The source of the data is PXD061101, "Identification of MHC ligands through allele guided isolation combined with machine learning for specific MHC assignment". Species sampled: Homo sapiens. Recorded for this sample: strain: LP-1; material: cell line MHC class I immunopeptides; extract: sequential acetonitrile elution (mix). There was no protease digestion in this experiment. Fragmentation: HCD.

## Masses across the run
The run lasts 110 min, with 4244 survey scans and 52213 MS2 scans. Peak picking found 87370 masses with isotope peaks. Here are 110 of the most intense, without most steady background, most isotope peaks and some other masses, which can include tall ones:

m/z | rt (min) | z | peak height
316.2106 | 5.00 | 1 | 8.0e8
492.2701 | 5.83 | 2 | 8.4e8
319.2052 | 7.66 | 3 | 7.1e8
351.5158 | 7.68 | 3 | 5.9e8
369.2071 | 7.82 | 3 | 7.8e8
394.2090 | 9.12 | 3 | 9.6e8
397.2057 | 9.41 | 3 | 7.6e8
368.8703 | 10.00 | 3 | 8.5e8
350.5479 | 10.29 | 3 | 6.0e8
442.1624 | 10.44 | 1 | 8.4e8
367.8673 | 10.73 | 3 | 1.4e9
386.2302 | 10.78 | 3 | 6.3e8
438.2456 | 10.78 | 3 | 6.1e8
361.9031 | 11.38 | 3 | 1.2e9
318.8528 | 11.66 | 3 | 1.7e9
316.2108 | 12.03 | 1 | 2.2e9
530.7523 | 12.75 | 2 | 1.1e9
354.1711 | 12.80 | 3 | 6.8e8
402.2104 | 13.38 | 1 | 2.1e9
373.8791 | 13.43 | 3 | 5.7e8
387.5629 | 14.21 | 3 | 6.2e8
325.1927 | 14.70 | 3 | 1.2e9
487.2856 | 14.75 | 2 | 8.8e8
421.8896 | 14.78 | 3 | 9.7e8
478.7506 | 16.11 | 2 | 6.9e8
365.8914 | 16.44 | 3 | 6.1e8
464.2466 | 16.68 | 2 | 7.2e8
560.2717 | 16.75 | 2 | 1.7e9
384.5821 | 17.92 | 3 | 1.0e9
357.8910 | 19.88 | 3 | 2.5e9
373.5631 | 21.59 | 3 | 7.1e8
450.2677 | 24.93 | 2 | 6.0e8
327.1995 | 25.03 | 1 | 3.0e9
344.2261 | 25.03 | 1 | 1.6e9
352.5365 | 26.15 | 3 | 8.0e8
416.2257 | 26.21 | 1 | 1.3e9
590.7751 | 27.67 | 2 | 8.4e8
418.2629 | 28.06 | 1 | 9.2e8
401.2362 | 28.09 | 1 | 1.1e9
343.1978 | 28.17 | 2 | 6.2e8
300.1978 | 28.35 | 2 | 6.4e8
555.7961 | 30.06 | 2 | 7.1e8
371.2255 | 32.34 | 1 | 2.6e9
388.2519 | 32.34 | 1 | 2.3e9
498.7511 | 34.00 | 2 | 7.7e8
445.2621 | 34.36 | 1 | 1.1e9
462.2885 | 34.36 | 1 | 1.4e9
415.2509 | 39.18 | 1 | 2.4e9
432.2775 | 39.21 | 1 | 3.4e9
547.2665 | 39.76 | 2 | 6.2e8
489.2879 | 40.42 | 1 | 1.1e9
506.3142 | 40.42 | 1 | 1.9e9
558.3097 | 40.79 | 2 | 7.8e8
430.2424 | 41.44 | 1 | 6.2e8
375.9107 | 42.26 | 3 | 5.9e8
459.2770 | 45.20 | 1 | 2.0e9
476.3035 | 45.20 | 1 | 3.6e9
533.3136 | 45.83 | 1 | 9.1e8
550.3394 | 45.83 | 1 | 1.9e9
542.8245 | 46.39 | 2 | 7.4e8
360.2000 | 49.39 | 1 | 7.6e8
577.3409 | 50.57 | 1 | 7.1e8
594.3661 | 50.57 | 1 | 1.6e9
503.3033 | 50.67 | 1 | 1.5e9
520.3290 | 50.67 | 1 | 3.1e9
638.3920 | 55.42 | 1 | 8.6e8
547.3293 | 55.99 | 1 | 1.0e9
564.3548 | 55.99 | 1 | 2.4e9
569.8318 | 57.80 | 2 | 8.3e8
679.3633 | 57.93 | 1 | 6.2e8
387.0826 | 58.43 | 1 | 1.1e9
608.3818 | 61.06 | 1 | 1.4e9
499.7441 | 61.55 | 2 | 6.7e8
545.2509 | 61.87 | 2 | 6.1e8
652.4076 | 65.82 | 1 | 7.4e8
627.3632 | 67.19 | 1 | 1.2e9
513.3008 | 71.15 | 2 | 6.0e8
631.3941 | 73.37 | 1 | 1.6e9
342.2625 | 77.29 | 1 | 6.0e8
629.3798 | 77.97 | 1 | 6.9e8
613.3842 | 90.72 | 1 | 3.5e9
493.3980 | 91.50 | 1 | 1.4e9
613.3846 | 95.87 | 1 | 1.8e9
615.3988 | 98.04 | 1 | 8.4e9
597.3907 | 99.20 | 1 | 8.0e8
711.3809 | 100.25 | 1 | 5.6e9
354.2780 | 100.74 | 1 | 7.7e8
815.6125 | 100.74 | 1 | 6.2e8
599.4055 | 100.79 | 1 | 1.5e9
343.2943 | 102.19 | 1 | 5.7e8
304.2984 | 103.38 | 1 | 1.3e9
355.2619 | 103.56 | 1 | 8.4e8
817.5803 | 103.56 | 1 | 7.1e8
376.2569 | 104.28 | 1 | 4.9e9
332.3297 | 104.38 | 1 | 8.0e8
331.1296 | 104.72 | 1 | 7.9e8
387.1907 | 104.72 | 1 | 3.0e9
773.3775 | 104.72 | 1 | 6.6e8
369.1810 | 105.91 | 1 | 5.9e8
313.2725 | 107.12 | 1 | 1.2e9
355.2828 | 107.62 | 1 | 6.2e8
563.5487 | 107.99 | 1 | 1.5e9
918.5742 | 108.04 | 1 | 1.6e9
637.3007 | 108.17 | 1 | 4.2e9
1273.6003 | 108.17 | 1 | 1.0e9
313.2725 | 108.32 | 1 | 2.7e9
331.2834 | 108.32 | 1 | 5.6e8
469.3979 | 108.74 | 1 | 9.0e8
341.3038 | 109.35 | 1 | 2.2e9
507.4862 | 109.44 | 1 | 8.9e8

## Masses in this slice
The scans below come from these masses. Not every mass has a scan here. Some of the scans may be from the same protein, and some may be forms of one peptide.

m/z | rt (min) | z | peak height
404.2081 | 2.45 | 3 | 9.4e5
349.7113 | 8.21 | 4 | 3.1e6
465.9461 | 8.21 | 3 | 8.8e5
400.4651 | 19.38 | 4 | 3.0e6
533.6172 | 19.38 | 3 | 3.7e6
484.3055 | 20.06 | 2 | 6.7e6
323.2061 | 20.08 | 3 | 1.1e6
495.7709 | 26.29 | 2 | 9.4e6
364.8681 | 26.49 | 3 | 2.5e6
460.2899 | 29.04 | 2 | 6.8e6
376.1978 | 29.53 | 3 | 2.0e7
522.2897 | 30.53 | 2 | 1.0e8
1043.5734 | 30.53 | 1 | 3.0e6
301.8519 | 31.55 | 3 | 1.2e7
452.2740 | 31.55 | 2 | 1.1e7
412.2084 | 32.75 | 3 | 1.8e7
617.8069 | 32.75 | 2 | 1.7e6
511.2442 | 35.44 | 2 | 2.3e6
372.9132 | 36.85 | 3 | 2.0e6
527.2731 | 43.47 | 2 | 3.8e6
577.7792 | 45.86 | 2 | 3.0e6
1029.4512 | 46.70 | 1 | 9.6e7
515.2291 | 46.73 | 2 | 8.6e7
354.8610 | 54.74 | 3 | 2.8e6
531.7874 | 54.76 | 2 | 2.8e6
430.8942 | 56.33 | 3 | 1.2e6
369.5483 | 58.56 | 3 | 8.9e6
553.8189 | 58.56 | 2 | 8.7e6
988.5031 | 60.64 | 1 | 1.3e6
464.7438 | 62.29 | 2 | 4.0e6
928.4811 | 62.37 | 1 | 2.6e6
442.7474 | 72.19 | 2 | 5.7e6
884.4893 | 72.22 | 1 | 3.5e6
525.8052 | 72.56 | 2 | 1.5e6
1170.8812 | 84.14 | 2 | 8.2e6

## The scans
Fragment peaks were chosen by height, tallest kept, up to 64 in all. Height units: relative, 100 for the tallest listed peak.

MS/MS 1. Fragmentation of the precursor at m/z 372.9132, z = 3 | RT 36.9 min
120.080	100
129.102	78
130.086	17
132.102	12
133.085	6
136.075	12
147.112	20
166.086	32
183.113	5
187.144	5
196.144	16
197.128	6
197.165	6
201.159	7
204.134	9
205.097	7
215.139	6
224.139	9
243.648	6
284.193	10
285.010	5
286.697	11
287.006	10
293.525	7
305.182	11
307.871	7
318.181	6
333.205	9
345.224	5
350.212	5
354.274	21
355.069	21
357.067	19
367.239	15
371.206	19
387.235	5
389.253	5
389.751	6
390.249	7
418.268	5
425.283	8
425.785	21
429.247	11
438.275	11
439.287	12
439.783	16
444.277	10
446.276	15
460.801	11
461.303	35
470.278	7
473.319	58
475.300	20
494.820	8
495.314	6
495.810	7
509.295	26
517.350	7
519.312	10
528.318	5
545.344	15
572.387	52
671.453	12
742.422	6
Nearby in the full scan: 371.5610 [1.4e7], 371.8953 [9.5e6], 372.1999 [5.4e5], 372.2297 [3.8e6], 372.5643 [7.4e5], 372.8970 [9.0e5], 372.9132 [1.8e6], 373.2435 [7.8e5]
Annotated peaks: 147.112 -> y_1 +K, 473.319 -> y_4 +GRL, 572.387 -> y_5 +V, 286.697 -> y_5++, 671.453 -> y_6 +V, 438.275 -> y_8++ +GF, 494.820 -> y_9++ +L, 446.276 -> b_4, 545.344 -> b_5 +V, 129.102 -> y_1-H2O, 130.086 -> y_1-NH3, 429.247 -> b_4-NH3, 528.318 -> b_5-NH3, 517.350 -> a_5, 367.239 -> prec-NH3+++, 318.181 -> LGF internal, 120.080 -> imm F
Top hit: KLGFVVGRLK
How sure: firm

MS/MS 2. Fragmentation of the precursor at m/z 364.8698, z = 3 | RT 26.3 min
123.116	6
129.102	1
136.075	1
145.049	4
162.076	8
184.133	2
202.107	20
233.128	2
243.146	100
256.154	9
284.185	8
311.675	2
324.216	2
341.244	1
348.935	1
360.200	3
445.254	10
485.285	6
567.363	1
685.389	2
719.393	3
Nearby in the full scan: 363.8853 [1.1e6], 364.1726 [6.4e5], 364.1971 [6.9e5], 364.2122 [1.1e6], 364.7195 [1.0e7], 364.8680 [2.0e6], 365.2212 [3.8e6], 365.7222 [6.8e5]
Annotated peaks: 485.285 -> y_4, 243.146 -> y_4++, 311.675 -> y_5++ +H, 719.393 -> y_6 +P, 360.200 -> y_6++, 136.075 -> imm Y
Top hit: IPYPHNVPR
How sure: good

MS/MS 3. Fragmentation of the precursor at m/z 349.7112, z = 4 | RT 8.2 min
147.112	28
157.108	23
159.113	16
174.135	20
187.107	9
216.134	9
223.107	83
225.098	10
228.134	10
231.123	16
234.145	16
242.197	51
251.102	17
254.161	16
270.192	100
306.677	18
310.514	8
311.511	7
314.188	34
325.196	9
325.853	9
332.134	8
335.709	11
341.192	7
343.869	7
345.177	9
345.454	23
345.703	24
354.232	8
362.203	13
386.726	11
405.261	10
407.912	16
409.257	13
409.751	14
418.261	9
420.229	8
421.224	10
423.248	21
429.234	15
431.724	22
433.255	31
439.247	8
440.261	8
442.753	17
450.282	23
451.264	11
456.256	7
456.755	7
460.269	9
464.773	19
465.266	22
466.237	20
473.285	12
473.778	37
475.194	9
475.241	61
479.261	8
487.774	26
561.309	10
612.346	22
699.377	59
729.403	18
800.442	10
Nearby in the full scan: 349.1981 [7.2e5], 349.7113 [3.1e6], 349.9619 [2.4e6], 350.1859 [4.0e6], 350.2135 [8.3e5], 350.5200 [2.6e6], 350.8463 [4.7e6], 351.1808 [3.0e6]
Annotated peaks: 147.112 -> y_1 +K, 354.232 -> y_5++, 418.261 -> y_6++ +Q, 270.192 -> b_2 +RI, 433.255 -> b_3 +Y, 561.309 -> b_4 +Q, 325.196 -> b_7+++ +QKR, 409.751 -> y_6-NH3++, 473.778 -> y_7-NH3++, 800.442 -> b_6-NH3, 242.197 -> a_2, 405.261 -> a_3, 345.454 -> prec-NH3++++, 345.703 -> prec-NH3++++ M+1
Top hit: RIYQQKRLYK
How sure: firm

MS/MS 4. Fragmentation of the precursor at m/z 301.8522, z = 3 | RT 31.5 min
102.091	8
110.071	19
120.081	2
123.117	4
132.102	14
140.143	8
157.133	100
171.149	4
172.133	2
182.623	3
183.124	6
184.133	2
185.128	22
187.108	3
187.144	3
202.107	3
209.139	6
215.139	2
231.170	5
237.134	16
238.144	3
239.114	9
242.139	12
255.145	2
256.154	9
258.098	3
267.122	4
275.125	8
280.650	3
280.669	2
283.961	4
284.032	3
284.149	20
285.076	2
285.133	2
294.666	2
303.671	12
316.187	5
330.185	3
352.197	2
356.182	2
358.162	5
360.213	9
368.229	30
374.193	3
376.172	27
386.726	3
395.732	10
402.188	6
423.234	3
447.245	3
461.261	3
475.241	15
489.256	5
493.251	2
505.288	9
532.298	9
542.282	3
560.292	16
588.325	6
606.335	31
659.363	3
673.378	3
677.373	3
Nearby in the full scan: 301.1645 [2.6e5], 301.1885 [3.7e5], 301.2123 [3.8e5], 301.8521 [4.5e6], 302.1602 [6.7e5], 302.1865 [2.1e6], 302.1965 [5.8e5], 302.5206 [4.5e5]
Annotated peaks: 132.102 -> y_1 +L, 231.170 -> y_2 +V, 368.229 -> y_3 +H, 505.288 -> y_4 +H, 606.335 -> y_5 +T, 303.671 -> y_5++, 360.213 -> y_6++ +I, 395.732 -> y_7++ +A, 185.128 -> b_2 +LA, 673.378 -> b_6, 386.726 -> b_7++ +V, 588.325 -> y_5-H2O, 294.666 -> y_5-H2O++, 157.133 -> a_2, 187.144 -> IT-CO internal, 209.139 -> HV-CO internal, 215.139 -> IT internal, 237.134 -> HV internal, 239.114 -> TH internal, 275.125 -> HH internal, 352.197 -> ITH internal, 358.162 -> THH-H2O internal, 374.193 -> HHV internal, 376.172 -> THH internal, 423.234 -> AITH internal, 475.241 -> THHV internal, 489.256 -> ITHH internal, 110.071 -> imm H
Top hit: LAITHHVL
How sure: firm

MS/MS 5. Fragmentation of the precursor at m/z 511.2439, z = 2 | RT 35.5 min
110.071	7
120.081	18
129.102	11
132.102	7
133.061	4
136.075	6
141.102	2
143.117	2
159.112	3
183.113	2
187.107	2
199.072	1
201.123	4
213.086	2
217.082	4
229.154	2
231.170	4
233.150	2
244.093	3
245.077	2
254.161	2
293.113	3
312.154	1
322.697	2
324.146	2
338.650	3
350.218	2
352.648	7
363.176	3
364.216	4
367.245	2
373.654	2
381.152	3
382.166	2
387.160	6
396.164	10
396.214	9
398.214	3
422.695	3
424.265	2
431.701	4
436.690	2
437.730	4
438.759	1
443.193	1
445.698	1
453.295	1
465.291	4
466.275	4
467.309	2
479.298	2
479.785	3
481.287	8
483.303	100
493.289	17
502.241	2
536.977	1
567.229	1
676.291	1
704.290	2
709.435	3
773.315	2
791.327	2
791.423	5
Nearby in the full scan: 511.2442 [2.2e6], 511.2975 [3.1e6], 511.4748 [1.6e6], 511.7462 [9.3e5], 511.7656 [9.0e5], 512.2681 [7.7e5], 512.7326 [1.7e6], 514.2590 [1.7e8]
Annotated peaks: 132.102 -> y_1 +L, 231.170 -> y_2 +V, 244.093 -> b_2 +DQ, 381.152 -> b_3 +H, 567.229 -> b_4 +W, 704.290 -> b_5 +H, 352.648 -> b_5++, 791.327 -> b_6 +S, 396.164 -> b_6++, 445.698 -> b_7++ +V, 773.315 -> b_6-H2O, 387.160 -> b_6-H2O++, 436.690 -> b_7-H2O++, 676.291 -> a_5, 502.241 -> prec-H2O++, 110.071 -> imm H
Top hit: DQHWHSVL
How sure: firm

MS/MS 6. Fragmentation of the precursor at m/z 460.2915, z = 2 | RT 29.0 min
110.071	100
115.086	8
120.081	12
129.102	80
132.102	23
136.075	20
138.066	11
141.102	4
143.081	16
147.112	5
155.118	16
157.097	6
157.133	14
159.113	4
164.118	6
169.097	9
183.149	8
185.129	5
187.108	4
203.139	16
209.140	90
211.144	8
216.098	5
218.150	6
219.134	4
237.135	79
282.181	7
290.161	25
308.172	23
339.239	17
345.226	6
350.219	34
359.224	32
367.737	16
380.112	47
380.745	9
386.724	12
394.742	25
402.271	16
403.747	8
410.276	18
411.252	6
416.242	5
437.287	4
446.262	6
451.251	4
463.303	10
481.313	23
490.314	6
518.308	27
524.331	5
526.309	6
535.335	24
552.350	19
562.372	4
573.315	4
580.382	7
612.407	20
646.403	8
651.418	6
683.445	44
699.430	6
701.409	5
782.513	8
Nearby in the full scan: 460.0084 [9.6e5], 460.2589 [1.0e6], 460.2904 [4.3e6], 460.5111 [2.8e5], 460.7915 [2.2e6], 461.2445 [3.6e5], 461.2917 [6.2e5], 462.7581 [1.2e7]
Annotated peaks: 132.102 -> y_1 +L, 203.139 -> y_2 +A, 402.271 -> y_4 +KA, 612.407 -> y_6 +PL, 683.445 -> y_7 +A, 782.513 -> y_8 +V, 237.135 -> b_2 +HV, 308.172 -> b_3 +A, 518.308 -> b_5 +PL, 646.403 -> b_6 +K, 359.224 -> b_7++ +A, 394.742 -> b_8++ +A, 185.129 -> y_2-H2O, 290.161 -> b_3-H2O, 699.430 -> b_7-H2O, 350.219 -> b_7-H2O++, 209.140 -> a_2, 490.314 -> a_5, 115.086 -> AA-CO internal, 141.102 -> AP-CO internal, 143.081 -> AA internal, 169.097 -> AP internal, 183.149 -> PL-CO internal, 211.144 -> PL internal, 282.181 -> APL internal, 339.239 -> PLK internal, 410.276 -> APLK internal, 481.313 -> PLKAA internal, 110.071 -> imm H
Top hit: HVAPLKAAL
How sure: firm

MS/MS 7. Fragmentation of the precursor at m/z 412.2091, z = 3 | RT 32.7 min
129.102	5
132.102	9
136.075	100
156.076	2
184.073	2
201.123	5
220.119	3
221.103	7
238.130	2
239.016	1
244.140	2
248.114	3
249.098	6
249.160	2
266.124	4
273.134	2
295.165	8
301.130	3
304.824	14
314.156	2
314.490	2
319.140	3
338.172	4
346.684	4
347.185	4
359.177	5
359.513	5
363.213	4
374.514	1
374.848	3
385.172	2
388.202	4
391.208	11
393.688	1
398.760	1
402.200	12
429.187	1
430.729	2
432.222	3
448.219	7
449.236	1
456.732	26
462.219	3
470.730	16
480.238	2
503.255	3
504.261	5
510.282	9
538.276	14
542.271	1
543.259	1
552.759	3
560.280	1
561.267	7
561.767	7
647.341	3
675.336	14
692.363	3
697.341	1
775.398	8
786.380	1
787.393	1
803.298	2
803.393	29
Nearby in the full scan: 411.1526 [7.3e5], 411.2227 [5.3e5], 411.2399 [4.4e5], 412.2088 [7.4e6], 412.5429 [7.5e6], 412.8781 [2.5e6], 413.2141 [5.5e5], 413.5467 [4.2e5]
Annotated peaks: 132.102 -> y_1 +L, 295.165 -> y_2 +Y, 432.222 -> y_3 +H, 560.280 -> y_4 +Q, 697.341 -> y_5 +H, 244.140 -> b_2 +RS, 391.208 -> b_3 +F, 538.276 -> b_4 +F, 675.336 -> b_5 +H, 338.172 -> b_5++, 803.393 -> b_6 +Q, 402.200 -> b_6++, 470.730 -> b_7++ +H, 542.271 -> y_4-H2O, 543.259 -> y_4-NH3, 393.688 -> b_6-NH3++, 462.219 -> b_7-NH3++, 363.213 -> a_3, 510.282 -> a_4, 647.341 -> a_5, 775.398 -> a_6, 238.130 -> HQ-CO internal, 266.124 -> HQ internal, 273.134 -> HY-CO internal, 301.130 -> HY internal, 429.187 -> QHY internal, 136.075 -> imm Y
Top hit: RSFFHQHYL
How sure: firm

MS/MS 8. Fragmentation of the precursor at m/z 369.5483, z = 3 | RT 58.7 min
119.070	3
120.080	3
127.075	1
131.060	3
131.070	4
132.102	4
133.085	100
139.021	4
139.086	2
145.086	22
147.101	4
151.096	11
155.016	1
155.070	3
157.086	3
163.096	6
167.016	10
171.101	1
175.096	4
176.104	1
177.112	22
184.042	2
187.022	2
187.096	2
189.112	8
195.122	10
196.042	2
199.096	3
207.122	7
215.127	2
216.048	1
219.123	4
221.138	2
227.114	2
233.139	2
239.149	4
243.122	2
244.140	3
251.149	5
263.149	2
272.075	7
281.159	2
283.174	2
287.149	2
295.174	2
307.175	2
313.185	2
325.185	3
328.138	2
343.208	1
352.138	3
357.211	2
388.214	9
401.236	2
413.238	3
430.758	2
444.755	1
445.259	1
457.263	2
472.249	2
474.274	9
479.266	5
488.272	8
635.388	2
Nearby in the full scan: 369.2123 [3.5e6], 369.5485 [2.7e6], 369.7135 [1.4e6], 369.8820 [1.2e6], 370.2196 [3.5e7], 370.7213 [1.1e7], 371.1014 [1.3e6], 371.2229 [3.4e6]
Annotated peaks: 132.102 -> y_1 +L, 635.388 -> y_5, 244.140 -> b_2 +SR, 343.208 -> b_3 +V, 472.249 -> b_4 +E, 388.214 -> b_6++ +FR, 444.755 -> b_7++ +L, 488.272 -> b_8++ +S, 227.114 -> b_2-NH3, 479.266 -> b_8-H2O++, 120.080 -> imm F, 445.259 -> b_7++ M+1
Top hit: SRVEFRLSL
How sure: good

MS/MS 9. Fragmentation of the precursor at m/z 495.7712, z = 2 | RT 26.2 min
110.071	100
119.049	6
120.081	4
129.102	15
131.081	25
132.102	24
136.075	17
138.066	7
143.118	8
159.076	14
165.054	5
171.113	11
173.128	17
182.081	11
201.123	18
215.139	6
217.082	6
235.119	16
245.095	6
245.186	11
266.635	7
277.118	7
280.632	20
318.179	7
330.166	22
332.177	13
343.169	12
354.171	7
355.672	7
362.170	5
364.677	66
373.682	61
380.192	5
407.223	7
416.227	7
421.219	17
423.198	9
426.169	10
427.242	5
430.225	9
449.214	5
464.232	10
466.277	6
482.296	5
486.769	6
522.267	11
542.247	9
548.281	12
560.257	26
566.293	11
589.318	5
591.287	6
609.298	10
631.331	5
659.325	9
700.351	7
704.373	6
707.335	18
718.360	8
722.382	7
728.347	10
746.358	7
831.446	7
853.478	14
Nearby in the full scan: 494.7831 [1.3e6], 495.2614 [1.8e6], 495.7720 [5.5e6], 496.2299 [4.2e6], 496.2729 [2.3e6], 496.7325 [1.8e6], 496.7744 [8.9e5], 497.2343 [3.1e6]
Annotated peaks: 132.102 -> y_1 +L, 245.186 -> y_2 +L, 853.478 -> y_8, 427.242 -> y_8++, 235.119 -> b_2 +HP, 423.198 -> b_4 +TS, 560.257 -> b_5 +H, 280.632 -> b_5++, 659.325 -> b_6 +V, 330.166 -> b_6++, 746.358 -> b_7 +S, 373.682 -> b_7++, 430.225 -> b_8++ +L, 542.247 -> b_5-H2O, 728.347 -> b_7-H2O, 364.677 -> b_7-H2O++, 421.219 -> b_8-H2O++, 631.331 -> a_6, 718.360 -> a_7, 486.769 -> prec-H2O++, 173.128 -> SL-CO internal, 201.123 -> SL internal, 522.267 -> PTSHV internal, 609.298 -> PTSHVS internal, 110.071 -> imm H
Top hit: HPTSHVSLL
How sure: firm

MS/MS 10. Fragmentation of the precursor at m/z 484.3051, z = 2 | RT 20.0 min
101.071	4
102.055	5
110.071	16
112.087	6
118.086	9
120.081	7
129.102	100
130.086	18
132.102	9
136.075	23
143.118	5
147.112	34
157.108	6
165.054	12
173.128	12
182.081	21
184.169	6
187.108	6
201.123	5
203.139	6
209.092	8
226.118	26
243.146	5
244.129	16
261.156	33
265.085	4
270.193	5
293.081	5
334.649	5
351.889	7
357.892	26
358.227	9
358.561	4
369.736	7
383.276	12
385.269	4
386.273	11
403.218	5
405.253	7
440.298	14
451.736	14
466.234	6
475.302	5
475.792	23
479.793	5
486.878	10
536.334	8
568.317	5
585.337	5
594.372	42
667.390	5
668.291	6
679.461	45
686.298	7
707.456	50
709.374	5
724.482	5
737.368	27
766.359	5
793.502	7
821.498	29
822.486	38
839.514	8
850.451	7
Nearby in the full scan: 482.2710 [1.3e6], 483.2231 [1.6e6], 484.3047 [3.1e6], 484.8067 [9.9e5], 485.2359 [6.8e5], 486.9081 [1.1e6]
Annotated peaks: 147.112 -> y_1 +K, 261.156 -> y_2 +N, 585.337 -> y_6, 270.193 -> b_2 +RI, 383.276 -> b_3 +L, 440.298 -> b_4 +G, 594.372 -> b_6 +PG, 707.456 -> b_7 +L, 821.498 -> b_8 +N, 129.102 -> y_1-H2O, 130.086 -> y_1-NH3, 243.146 -> y_2-H2O, 244.129 -> y_2-NH3, 679.461 -> a_7, 793.502 -> a_8, 475.302 -> prec-H2O++, 475.792 -> prec-NH3++, 112.087 -> imm R-NH3
Top hit: RILGPGLNK
How sure: firm

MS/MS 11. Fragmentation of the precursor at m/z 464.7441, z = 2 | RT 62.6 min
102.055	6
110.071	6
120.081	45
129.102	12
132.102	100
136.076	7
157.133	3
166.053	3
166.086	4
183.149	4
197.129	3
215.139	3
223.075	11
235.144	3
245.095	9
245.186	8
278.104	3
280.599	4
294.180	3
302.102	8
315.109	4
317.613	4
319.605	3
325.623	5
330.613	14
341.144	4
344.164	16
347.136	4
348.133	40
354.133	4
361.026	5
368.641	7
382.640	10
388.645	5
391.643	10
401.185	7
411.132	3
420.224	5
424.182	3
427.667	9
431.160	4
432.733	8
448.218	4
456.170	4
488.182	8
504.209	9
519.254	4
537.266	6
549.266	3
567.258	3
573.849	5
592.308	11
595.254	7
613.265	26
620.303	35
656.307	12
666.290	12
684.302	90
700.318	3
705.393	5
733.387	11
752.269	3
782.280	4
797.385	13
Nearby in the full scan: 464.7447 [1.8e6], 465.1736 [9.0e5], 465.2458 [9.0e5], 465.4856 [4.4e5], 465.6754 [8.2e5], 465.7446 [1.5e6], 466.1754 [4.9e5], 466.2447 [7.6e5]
Annotated peaks: 132.102 -> y_1 +L, 245.186 -> y_2 +I, 245.095 -> b_2 +M(+15.99)P, 344.164 -> b_3 +V, 401.185 -> b_4 +G, 613.265 -> b_6 +PD, 684.302 -> b_7 +A, 797.385 -> b_8 +I, 549.266 -> b_6-CH4SO, 595.254 -> b_6-H2O, 620.303 -> b_7-CH4SO, 666.290 -> b_7-H2O, 733.387 -> b_8-CH4SO, 656.307 -> a_7, 197.129 -> PV internal, 341.144 -> GPDA internal, 537.266 -> PVGPDA internal
Top hit: M(+15.99)PVGPDAIL
How sure: firm

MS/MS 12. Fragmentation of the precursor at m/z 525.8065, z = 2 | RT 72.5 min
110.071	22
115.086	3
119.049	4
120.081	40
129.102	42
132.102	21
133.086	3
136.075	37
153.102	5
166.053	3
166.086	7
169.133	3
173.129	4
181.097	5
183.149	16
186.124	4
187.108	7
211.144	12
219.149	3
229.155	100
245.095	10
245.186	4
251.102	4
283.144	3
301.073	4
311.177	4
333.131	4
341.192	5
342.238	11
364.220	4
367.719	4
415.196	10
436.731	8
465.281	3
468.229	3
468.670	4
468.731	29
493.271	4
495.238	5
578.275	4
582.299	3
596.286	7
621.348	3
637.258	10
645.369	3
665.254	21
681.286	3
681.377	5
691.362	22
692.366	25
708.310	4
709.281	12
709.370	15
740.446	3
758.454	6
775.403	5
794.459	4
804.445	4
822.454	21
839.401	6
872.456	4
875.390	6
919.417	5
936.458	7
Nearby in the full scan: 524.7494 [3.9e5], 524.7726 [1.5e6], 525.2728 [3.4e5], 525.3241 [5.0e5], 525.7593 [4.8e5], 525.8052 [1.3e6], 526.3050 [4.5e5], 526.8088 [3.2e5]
Annotated peaks: 132.102 -> y_1 +L, 229.155 -> y_2 +P, 342.238 -> y_3 +I, 245.095 -> b_2 +M(+15.99)P, 495.238 -> b_4 +LH, 596.286 -> b_5 +T, 709.370 -> b_6 +I, 822.454 -> b_7 +I, 211.144 -> y_2-H2O, 181.097 -> b_2-CH4SO, 578.275 -> b_5-H2O, 645.369 -> b_6-CH4SO, 691.362 -> b_6-H2O, 758.454 -> b_7-CH4SO, 804.445 -> b_7-H2O, 681.377 -> a_6, 794.459 -> a_7, 465.281 -> LHTI internal, 110.071 -> imm H
Top hit: M(+15.99)PLHTIIPL
How sure: firm

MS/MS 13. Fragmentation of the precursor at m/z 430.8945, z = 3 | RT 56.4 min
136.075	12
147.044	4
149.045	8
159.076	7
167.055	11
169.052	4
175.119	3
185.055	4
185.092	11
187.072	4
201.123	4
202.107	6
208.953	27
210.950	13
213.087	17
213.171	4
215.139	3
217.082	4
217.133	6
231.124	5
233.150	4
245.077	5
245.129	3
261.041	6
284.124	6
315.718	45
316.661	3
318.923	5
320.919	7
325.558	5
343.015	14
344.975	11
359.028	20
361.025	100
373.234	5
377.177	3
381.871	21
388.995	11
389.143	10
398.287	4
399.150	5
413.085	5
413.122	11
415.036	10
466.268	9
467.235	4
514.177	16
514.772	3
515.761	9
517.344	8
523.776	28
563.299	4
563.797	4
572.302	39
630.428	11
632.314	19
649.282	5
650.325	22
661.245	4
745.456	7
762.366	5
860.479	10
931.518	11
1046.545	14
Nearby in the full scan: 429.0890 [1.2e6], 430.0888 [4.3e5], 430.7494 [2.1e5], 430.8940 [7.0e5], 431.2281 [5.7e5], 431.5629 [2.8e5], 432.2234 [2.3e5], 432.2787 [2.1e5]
Annotated peaks: 233.150 -> y_2 +TL, 517.344 -> y_4 +RK, 630.428 -> y_5 +I, 315.718 -> y_5++, 745.456 -> y_6 +D, 373.234 -> y_6++, 860.479 -> y_7 +D, 931.518 -> y_8 +A, 466.268 -> y_8++, 1046.545 -> y_9 +D, 523.776 -> y_9++, 572.302 -> y_10++ +P, 381.871 -> y_10+++, 245.129 -> b_2 +FP, 661.245 -> b_6, 215.139 -> y_2-H2O, 514.772 -> y_9-H2O++, 563.299 -> y_10-H2O++, 217.133 -> a_2, 284.124 -> PDA internal, 398.287 -> IRK internal, 399.150 -> PDAD internal, 514.177 -> PDADD internal, 563.797 -> y_10-H2O++ M+1
Top hit: FPDADDIRKTL
How sure: firm

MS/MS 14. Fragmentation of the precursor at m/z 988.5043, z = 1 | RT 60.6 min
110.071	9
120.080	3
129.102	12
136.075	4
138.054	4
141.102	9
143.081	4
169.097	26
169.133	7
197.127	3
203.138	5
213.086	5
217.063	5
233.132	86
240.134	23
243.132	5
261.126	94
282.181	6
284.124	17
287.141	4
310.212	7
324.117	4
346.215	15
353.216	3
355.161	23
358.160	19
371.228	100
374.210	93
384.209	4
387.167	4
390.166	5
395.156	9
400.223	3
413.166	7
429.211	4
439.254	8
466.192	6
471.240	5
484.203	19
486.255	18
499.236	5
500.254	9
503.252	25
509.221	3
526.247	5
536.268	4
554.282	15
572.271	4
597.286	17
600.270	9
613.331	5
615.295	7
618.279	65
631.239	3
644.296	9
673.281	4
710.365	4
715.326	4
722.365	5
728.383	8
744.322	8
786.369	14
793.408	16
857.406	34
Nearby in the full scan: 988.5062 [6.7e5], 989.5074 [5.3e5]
Annotated peaks: 203.138 -> y_2 +AL, 371.228 -> y_4 +PA, 486.255 -> y_5 +D, 615.295 -> y_6 +E, 728.383 -> y_7 +I, 261.126 -> b_2 +M(+15.99)I, 374.210 -> b_3 +I, 503.252 -> b_4 +E, 618.279 -> b_5 +D, 715.326 -> b_6 +P, 786.369 -> b_7 +A, 857.406 -> b_8 +A, 353.216 -> y_4-H2O, 597.286 -> y_6-H2O, 710.365 -> y_7-H2O, 197.127 -> b_2-CH4SO, 310.212 -> b_3-CH4SO, 439.254 -> b_4-CH4SO, 554.282 -> b_5-CH4SO, 600.270 -> b_5-H2O, 793.408 -> b_8-CH4SO, 233.132 -> a_2, 346.215 -> a_3, 141.102 -> PA-CO internal, 143.081 -> AA internal, 169.097 -> PA internal, 213.086 -> DP internal, 240.134 -> PAA internal, 243.132 -> IE internal, 284.124 -> DPA internal, 355.161 -> DPAA internal, 358.160 -> IED internal, 413.166 -> EDPA internal
Top hit: M(+15.99)IIEDPAAL
How sure: firm

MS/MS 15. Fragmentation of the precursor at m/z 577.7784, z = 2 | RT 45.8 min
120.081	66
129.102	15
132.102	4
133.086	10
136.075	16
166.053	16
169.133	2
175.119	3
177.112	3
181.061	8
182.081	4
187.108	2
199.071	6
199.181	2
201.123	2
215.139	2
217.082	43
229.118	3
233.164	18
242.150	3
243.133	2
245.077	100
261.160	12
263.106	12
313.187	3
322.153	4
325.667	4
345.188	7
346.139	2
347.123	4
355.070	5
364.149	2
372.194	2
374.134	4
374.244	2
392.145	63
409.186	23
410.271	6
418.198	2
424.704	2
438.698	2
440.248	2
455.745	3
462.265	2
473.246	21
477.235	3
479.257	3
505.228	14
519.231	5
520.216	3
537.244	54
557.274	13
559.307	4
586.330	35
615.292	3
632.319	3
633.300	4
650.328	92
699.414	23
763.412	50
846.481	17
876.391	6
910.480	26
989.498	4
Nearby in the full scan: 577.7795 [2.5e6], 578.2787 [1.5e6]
Annotated peaks: 166.053 -> y_1 +M(+15.99), 322.153 -> y_2 +R, 409.186 -> y_3 +S, 537.244 -> y_4 +Q, 650.328 -> y_5 +L, 325.667 -> y_5++, 763.412 -> y_6 +L, 910.480 -> y_7 +F, 455.745 -> y_7++, 245.077 -> b_2 +DE, 392.145 -> b_3 +F, 505.228 -> b_4 +L, 989.498 -> b_8, 345.188 -> y_3-CH4SO, 473.246 -> y_4-CH4SO, 519.231 -> y_4-H2O, 520.216 -> y_4-NH3, 586.330 -> y_5-CH4SO, 632.319 -> y_5-H2O, 633.300 -> y_5-NH3, 699.414 -> y_6-CH4SO, 846.481 -> y_7-CH4SO, 374.134 -> b_3-H2O, 217.082 -> a_2, 364.149 -> a_3, 477.235 -> a_4, 233.164 -> FL-CO internal, 242.150 -> LQ internal, 261.160 -> FL internal, 374.244 -> FLL internal, 120.081 -> imm F
Top hit: DEFLLQSRM(+15.99)
How sure: firm

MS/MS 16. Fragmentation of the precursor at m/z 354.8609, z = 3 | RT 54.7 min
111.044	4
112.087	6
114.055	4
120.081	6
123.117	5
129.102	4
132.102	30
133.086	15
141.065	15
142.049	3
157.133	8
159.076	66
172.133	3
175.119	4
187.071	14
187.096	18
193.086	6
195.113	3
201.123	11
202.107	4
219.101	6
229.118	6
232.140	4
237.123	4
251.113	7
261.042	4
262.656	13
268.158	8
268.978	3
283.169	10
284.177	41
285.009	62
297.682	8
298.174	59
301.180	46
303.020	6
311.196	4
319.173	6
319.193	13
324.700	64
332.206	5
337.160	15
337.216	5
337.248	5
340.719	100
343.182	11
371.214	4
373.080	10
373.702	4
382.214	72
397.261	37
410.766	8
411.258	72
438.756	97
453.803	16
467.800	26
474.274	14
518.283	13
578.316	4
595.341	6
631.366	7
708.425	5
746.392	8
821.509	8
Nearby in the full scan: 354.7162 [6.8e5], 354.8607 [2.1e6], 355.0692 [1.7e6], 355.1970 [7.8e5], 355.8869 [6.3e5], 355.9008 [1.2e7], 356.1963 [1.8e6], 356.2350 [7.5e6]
Annotated peaks: 175.119 -> y_1 +R, 232.140 -> y_2 +G, 268.158 -> y_4++ +FR, 324.700 -> y_5++ +L, 382.214 -> y_6++ +D, 438.756 -> y_7++ +L, 474.274 -> y_8++ +A, 187.071 -> b_2 +DA, 371.214 -> y_3-NH3, 518.283 -> y_4-NH3, 631.366 -> y_5-NH3, 746.392 -> y_6-NH3, 373.702 -> y_6-NH3++, 159.076 -> a_2, 112.087 -> imm R-NH3, 120.081 -> imm F
Top hit: DALDLFRGR
How sure: firm

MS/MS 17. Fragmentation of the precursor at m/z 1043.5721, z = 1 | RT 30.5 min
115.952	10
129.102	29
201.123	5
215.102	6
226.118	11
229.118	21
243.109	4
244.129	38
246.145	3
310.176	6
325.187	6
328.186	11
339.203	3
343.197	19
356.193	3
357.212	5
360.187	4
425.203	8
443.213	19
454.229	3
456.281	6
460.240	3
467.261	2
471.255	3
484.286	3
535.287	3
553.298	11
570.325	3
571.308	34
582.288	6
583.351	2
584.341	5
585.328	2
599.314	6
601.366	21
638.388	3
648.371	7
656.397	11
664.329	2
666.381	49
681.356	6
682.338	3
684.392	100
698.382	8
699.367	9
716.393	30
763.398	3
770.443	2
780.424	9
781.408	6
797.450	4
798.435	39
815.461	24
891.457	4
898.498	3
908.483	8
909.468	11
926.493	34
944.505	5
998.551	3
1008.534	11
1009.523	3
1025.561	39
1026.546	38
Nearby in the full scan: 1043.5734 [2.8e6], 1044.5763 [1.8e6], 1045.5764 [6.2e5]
Annotated peaks: 246.145 -> y_2 +QV, 360.187 -> y_3 +N, 601.366 -> y_5 +KI, 716.393 -> y_6 +D, 815.461 -> y_7 +V, 229.118 -> b_2 +EV, 328.186 -> b_3 +V, 443.213 -> b_4 +D, 571.308 -> b_5 +K, 684.392 -> b_6 +I, 798.435 -> b_7 +N, 926.493 -> b_8 +Q, 584.341 -> y_5-NH3, 698.382 -> y_6-H2O, 699.367 -> y_6-NH3, 797.450 -> y_7-H2O, 425.203 -> b_4-H2O, 553.298 -> b_5-H2O, 666.381 -> b_6-H2O, 780.424 -> b_7-H2O, 781.408 -> b_7-NH3, 908.483 -> b_8-H2O, 909.468 -> b_8-NH3, 201.123 -> a_2, 656.397 -> a_6, 770.443 -> a_7, 898.498 -> a_8, 1025.561 -> prec-H2O, 1026.546 -> prec-NH3, 215.102 -> VD internal, 243.109 -> NQ internal, 244.129 -> DK internal, 343.197 -> VDK internal, 356.193 -> INQ internal, 357.212 -> DKI internal, 456.281 -> VDKI internal, 471.255 -> DKIN internal, 484.286 -> KINQ internal
Top hit: EVVDKINQV
How sure: firm

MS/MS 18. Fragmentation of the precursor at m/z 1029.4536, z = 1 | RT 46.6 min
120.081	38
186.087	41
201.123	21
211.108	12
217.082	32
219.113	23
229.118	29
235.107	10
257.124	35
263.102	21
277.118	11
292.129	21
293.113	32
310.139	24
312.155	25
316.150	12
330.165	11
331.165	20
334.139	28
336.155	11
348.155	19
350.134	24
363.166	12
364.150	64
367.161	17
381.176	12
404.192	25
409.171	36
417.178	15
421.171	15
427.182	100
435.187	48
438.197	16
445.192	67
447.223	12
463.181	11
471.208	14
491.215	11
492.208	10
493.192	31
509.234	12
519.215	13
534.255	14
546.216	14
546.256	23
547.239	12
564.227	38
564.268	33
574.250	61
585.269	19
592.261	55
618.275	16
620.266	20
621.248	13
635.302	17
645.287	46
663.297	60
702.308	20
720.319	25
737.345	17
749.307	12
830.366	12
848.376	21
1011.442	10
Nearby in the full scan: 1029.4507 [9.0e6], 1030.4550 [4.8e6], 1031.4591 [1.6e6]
Annotated peaks: 310.139 -> y_2 +QY, 367.161 -> y_3 +G, 438.197 -> y_4 +A, 585.269 -> y_5 +F, 229.118 -> b_2 +EV, 330.165 -> b_3 +T, 445.192 -> b_4 +D, 592.261 -> b_5 +F, 663.297 -> b_6 +A, 720.319 -> b_7 +G, 848.376 -> b_8 +Q, 292.129 -> y_2-H2O, 421.171 -> y_4-NH3, 427.182 -> b_4-H2O, 574.250 -> b_5-H2O, 645.287 -> b_6-H2O, 702.308 -> b_7-H2O, 830.366 -> b_8-H2O, 201.123 -> a_2, 564.268 -> a_5, 635.302 -> a_6, 1011.442 -> prec-H2O, 186.087 -> GQ internal, 217.082 -> TD internal, 219.113 -> FA internal, 235.107 -> DF-CO internal, 257.124 -> AGQ internal, 263.102 -> DF internal, 316.150 -> VTD internal, 334.139 -> DFA internal, 364.150 -> TDF internal, 404.192 -> FAGQ internal, 435.187 -> TDFA internal, 120.081 -> imm F
Top hit: EVTDFAGQY
How sure: firm

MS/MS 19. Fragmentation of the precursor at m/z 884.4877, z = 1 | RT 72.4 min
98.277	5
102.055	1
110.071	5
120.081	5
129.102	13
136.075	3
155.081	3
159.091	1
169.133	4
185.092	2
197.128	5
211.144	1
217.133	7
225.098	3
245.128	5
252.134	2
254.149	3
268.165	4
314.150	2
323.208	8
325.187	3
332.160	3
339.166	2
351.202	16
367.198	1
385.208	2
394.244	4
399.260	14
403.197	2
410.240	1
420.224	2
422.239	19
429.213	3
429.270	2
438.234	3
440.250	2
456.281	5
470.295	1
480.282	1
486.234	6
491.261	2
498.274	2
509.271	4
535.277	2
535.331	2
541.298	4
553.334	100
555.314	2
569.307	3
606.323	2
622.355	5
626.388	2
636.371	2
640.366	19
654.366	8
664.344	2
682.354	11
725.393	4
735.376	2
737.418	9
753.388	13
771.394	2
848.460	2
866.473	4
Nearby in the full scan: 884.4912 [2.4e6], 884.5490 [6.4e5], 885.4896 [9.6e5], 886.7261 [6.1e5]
Annotated peaks: 399.260 -> y_4, 456.281 -> y_5 +G, 553.334 -> y_6 +P, 640.366 -> y_7 +S, 737.418 -> y_8 +P, 245.128 -> b_2 +FP, 332.160 -> b_3 +S, 429.213 -> b_4 +P, 486.234 -> b_5 +G, 682.354 -> b_7 +PV, 753.388 -> b_8 +A, 622.355 -> y_7-H2O, 664.344 -> b_7-H2O, 735.376 -> b_8-H2O, 217.133 -> a_2, 725.393 -> a_8, 866.473 -> prec-H2O, 155.081 -> PG internal, 169.133 -> PV-CO internal, 185.092 -> PS internal, 197.128 -> PV internal, 252.134 -> PGP internal, 254.149 -> GPV internal, 268.165 -> PVA internal, 325.187 -> GPVA internal, 339.166 -> PSPG internal, 351.202 -> PGPV internal, 422.239 -> PGPVA internal, 120.081 -> imm F
Top hit: FPSPGPVAL
How sure: firm

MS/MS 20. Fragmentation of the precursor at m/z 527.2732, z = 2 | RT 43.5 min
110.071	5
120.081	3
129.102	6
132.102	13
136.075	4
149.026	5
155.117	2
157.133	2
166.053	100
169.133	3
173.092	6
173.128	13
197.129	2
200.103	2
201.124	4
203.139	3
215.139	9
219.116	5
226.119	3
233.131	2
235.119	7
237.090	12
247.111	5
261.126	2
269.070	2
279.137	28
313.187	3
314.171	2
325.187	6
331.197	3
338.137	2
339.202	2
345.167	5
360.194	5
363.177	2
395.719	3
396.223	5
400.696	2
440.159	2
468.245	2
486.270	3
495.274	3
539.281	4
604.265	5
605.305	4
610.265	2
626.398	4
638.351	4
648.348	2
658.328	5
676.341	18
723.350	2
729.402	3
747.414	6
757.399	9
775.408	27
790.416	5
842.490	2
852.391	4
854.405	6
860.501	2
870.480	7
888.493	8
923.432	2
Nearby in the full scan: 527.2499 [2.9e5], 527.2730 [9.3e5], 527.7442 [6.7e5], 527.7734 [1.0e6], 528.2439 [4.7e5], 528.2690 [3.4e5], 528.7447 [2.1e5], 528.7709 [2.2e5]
Annotated peaks: 166.053 -> y_1 +M(+15.99), 279.137 -> y_2 +L, 235.119 -> b_2 +HP, 363.177 -> b_3 +Q, 605.305 -> b_5 +LE, 676.341 -> b_6 +A, 775.408 -> b_7 +V, 888.493 -> b_8 +L, 215.139 -> y_2-CH4SO, 261.126 -> y_2-H2O, 360.194 -> y_3-H2O, 345.167 -> b_3-H2O, 658.328 -> b_6-H2O, 757.399 -> b_7-H2O, 870.480 -> b_8-H2O, 648.348 -> a_6, 747.414 -> a_7, 860.501 -> a_8, 495.274 -> prec-CH4SO++, 226.119 -> PQ internal, 314.171 -> LEA internal, 339.202 -> PQL internal, 468.245 -> PQLE internal, 539.281 -> PQLEA internal, 638.351 -> PQLEAV internal, 110.071 -> imm H
Top hit: HPQLEAVLM(+15.99)
How sure: firm

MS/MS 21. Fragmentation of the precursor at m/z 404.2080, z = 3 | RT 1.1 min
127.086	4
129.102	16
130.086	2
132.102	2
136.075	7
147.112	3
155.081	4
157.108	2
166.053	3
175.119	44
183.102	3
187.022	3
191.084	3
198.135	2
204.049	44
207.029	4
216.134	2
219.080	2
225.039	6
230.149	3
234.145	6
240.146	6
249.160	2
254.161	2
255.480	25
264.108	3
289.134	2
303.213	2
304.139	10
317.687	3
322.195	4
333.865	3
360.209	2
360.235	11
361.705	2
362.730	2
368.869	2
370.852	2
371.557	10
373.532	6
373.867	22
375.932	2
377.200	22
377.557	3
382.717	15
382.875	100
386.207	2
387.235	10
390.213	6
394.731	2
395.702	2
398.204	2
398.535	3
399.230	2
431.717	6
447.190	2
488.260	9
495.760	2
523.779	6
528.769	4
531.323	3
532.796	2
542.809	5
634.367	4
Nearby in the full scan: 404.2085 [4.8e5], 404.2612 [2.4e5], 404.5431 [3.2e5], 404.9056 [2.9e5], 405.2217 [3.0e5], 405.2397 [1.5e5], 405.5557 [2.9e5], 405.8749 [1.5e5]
Annotated peaks: 175.119 -> y_1 +R, 382.717 -> y_5++, 219.080 -> b_2 +M(+15.99)A, 447.190 -> b_4 +LD, 157.108 -> y_1-H2O, 431.717 -> y_6-NH3++, 488.260 -> y_7-NH3++, 523.779 -> y_8-NH3++, 155.081 -> b_2-CH4SO, 191.084 -> a_2, 382.875 -> prec-CH4SO+++, 398.204 -> prec-H2O+++, 398.535 -> prec-NH3+++, 136.075 -> imm Y
Top hit: M(+15.99)ALDRRNYR
How sure: fair

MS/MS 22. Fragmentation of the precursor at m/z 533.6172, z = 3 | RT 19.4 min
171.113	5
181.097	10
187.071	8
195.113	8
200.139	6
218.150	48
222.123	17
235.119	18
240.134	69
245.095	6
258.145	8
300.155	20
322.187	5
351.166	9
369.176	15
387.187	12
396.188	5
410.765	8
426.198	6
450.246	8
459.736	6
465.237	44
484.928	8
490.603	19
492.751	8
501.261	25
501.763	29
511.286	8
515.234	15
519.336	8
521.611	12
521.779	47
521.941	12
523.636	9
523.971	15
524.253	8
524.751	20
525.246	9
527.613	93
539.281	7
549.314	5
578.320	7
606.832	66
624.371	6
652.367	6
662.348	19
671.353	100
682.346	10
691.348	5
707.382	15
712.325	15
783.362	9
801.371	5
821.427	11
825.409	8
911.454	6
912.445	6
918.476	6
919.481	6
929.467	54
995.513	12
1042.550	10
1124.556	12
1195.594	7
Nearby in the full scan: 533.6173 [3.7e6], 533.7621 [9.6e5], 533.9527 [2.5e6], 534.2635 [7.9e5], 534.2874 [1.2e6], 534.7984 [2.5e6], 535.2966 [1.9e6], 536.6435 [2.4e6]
Annotated peaks: 218.150 -> y_2 +AK, 929.467 -> y_8, 465.237 -> y_8++, 1042.550 -> y_9 +L, 521.779 -> y_9++, 578.320 -> y_10++ +I, 606.832 -> y_11++ +G, 671.353 -> y_12++ +E, 490.603 -> y_13+++ +K, 258.145 -> b_2 +EK, 387.187 -> b_3 +E, 691.348 -> b_12++, 200.139 -> y_2-H2O, 911.454 -> y_8-H2O, 912.445 -> y_8-NH3, 662.348 -> y_12-H2O++, 240.134 -> b_2-H2O, 369.176 -> b_3-H2O, 426.198 -> b_4-H2O, 539.281 -> b_5-H2O, 652.367 -> b_6-H2O, 682.346 -> b_12-H2O++, 527.613 -> prec-H2O+++, 171.113 -> GI internal, 187.071 -> EG internal, 300.155 -> EGI internal, 712.325 -> PERAEE internal
Top hit: EKEGILPERAEEAK
How sure: good

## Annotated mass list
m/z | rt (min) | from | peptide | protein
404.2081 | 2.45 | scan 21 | M(+15.99)ALDRRNYR (uncertain) | SF3B1, if the peptide is right
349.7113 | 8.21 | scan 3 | RIYQQKRLYK | CNTNAP4
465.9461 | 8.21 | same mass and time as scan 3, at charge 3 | RIYQQKRLYK | CNTNAP4
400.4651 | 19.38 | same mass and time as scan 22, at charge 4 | EKEGILPERAEEAK | ENSA
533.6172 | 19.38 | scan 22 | EKEGILPERAEEAK | ENSA
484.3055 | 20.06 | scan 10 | RILGPGLNK | RPL10A
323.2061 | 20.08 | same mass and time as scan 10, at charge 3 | RILGPGLNK | RPL10A
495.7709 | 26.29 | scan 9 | HPTSHVSLL | KLHL11
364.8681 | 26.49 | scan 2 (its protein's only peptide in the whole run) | IPYPHNVPR | ITFG1 (rests on one peptide)
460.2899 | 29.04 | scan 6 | HVAPLKAAL | CNTNAP4
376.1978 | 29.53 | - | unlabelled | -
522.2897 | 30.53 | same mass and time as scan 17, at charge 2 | EVVDKINQV | SYNE2
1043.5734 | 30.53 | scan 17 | EVVDKINQV | SYNE2
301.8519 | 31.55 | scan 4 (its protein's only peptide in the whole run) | LAITHHVL | C11orf68 (rests on one peptide)
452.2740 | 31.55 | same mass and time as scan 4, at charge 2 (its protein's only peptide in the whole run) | LAITHHVL | C11orf68 (rests on one peptide)
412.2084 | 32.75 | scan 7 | RSFFHQHYL | BAG6
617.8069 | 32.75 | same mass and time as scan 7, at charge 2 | RSFFHQHYL | BAG6
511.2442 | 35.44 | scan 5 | DQHWHSVL | CNTNAP4 (or a close relative)
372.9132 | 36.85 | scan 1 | KLGFVVGRLK | MTO1
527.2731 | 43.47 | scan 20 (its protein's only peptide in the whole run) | HPQLEAVLM(+15.99) | FLAD1 (rests on one peptide)
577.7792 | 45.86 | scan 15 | DEFLLQSRM(+15.99) | FBXO38
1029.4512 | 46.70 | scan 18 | EVTDFAGQY | IARS1
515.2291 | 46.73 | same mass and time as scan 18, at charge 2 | EVTDFAGQY | IARS1
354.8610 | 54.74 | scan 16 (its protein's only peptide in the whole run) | DALDLFRGR | PRIM2 (rests on one peptide)
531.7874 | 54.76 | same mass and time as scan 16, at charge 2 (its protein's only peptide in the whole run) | DALDLFRGR | PRIM2 (rests on one peptide)
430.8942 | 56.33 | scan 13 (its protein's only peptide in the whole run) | FPDADDIRKTL | NEK1 (rests on one peptide)
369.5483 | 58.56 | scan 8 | SRVEFRLSL | MTO1
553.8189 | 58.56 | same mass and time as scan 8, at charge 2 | SRVEFRLSL | MTO1
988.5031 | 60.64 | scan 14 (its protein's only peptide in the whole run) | M(+15.99)IIEDPAAL | BBX (rests on one peptide)
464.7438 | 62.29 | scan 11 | M(+15.99)PVGPDAIL | BAG6
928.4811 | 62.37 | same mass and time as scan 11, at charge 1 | M(+15.99)PVGPDAIL | BAG6
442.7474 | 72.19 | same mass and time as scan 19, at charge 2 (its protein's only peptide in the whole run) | FPSPGPVAL | PLSCR3 (rests on one peptide)
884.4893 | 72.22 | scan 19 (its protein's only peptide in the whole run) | FPSPGPVAL | PLSCR3 (rests on one peptide)
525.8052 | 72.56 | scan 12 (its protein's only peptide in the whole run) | M(+15.99)PLHTIIPL | WDR43 (rests on one peptide)
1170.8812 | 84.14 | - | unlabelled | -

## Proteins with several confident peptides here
- Scans 1 and 8: 2 peptides of 5-taurinomethyluridine-[tRNA] synthase subunit MTO1, mitochondrial (MTO1, Q9Y2Z2). These scans cover residues 227-236 and 493-501 of its 717 residues.
- Scans 3, 5 and 6: 3 peptides of Contactin-associated protein-like 4 (CNTNAP4, Q9C0A0). These scans cover residues 269-276, 1175-1183 and 1263-1272 of its 1308 residues. 1 of the peptides could also come from a close relative.
- Scans 7 and 11: 2 peptides of Large proline-rich protein BAG6 (BAG6, P46379). These scans cover residues 786-794 and 929-937 of its 1132 residues.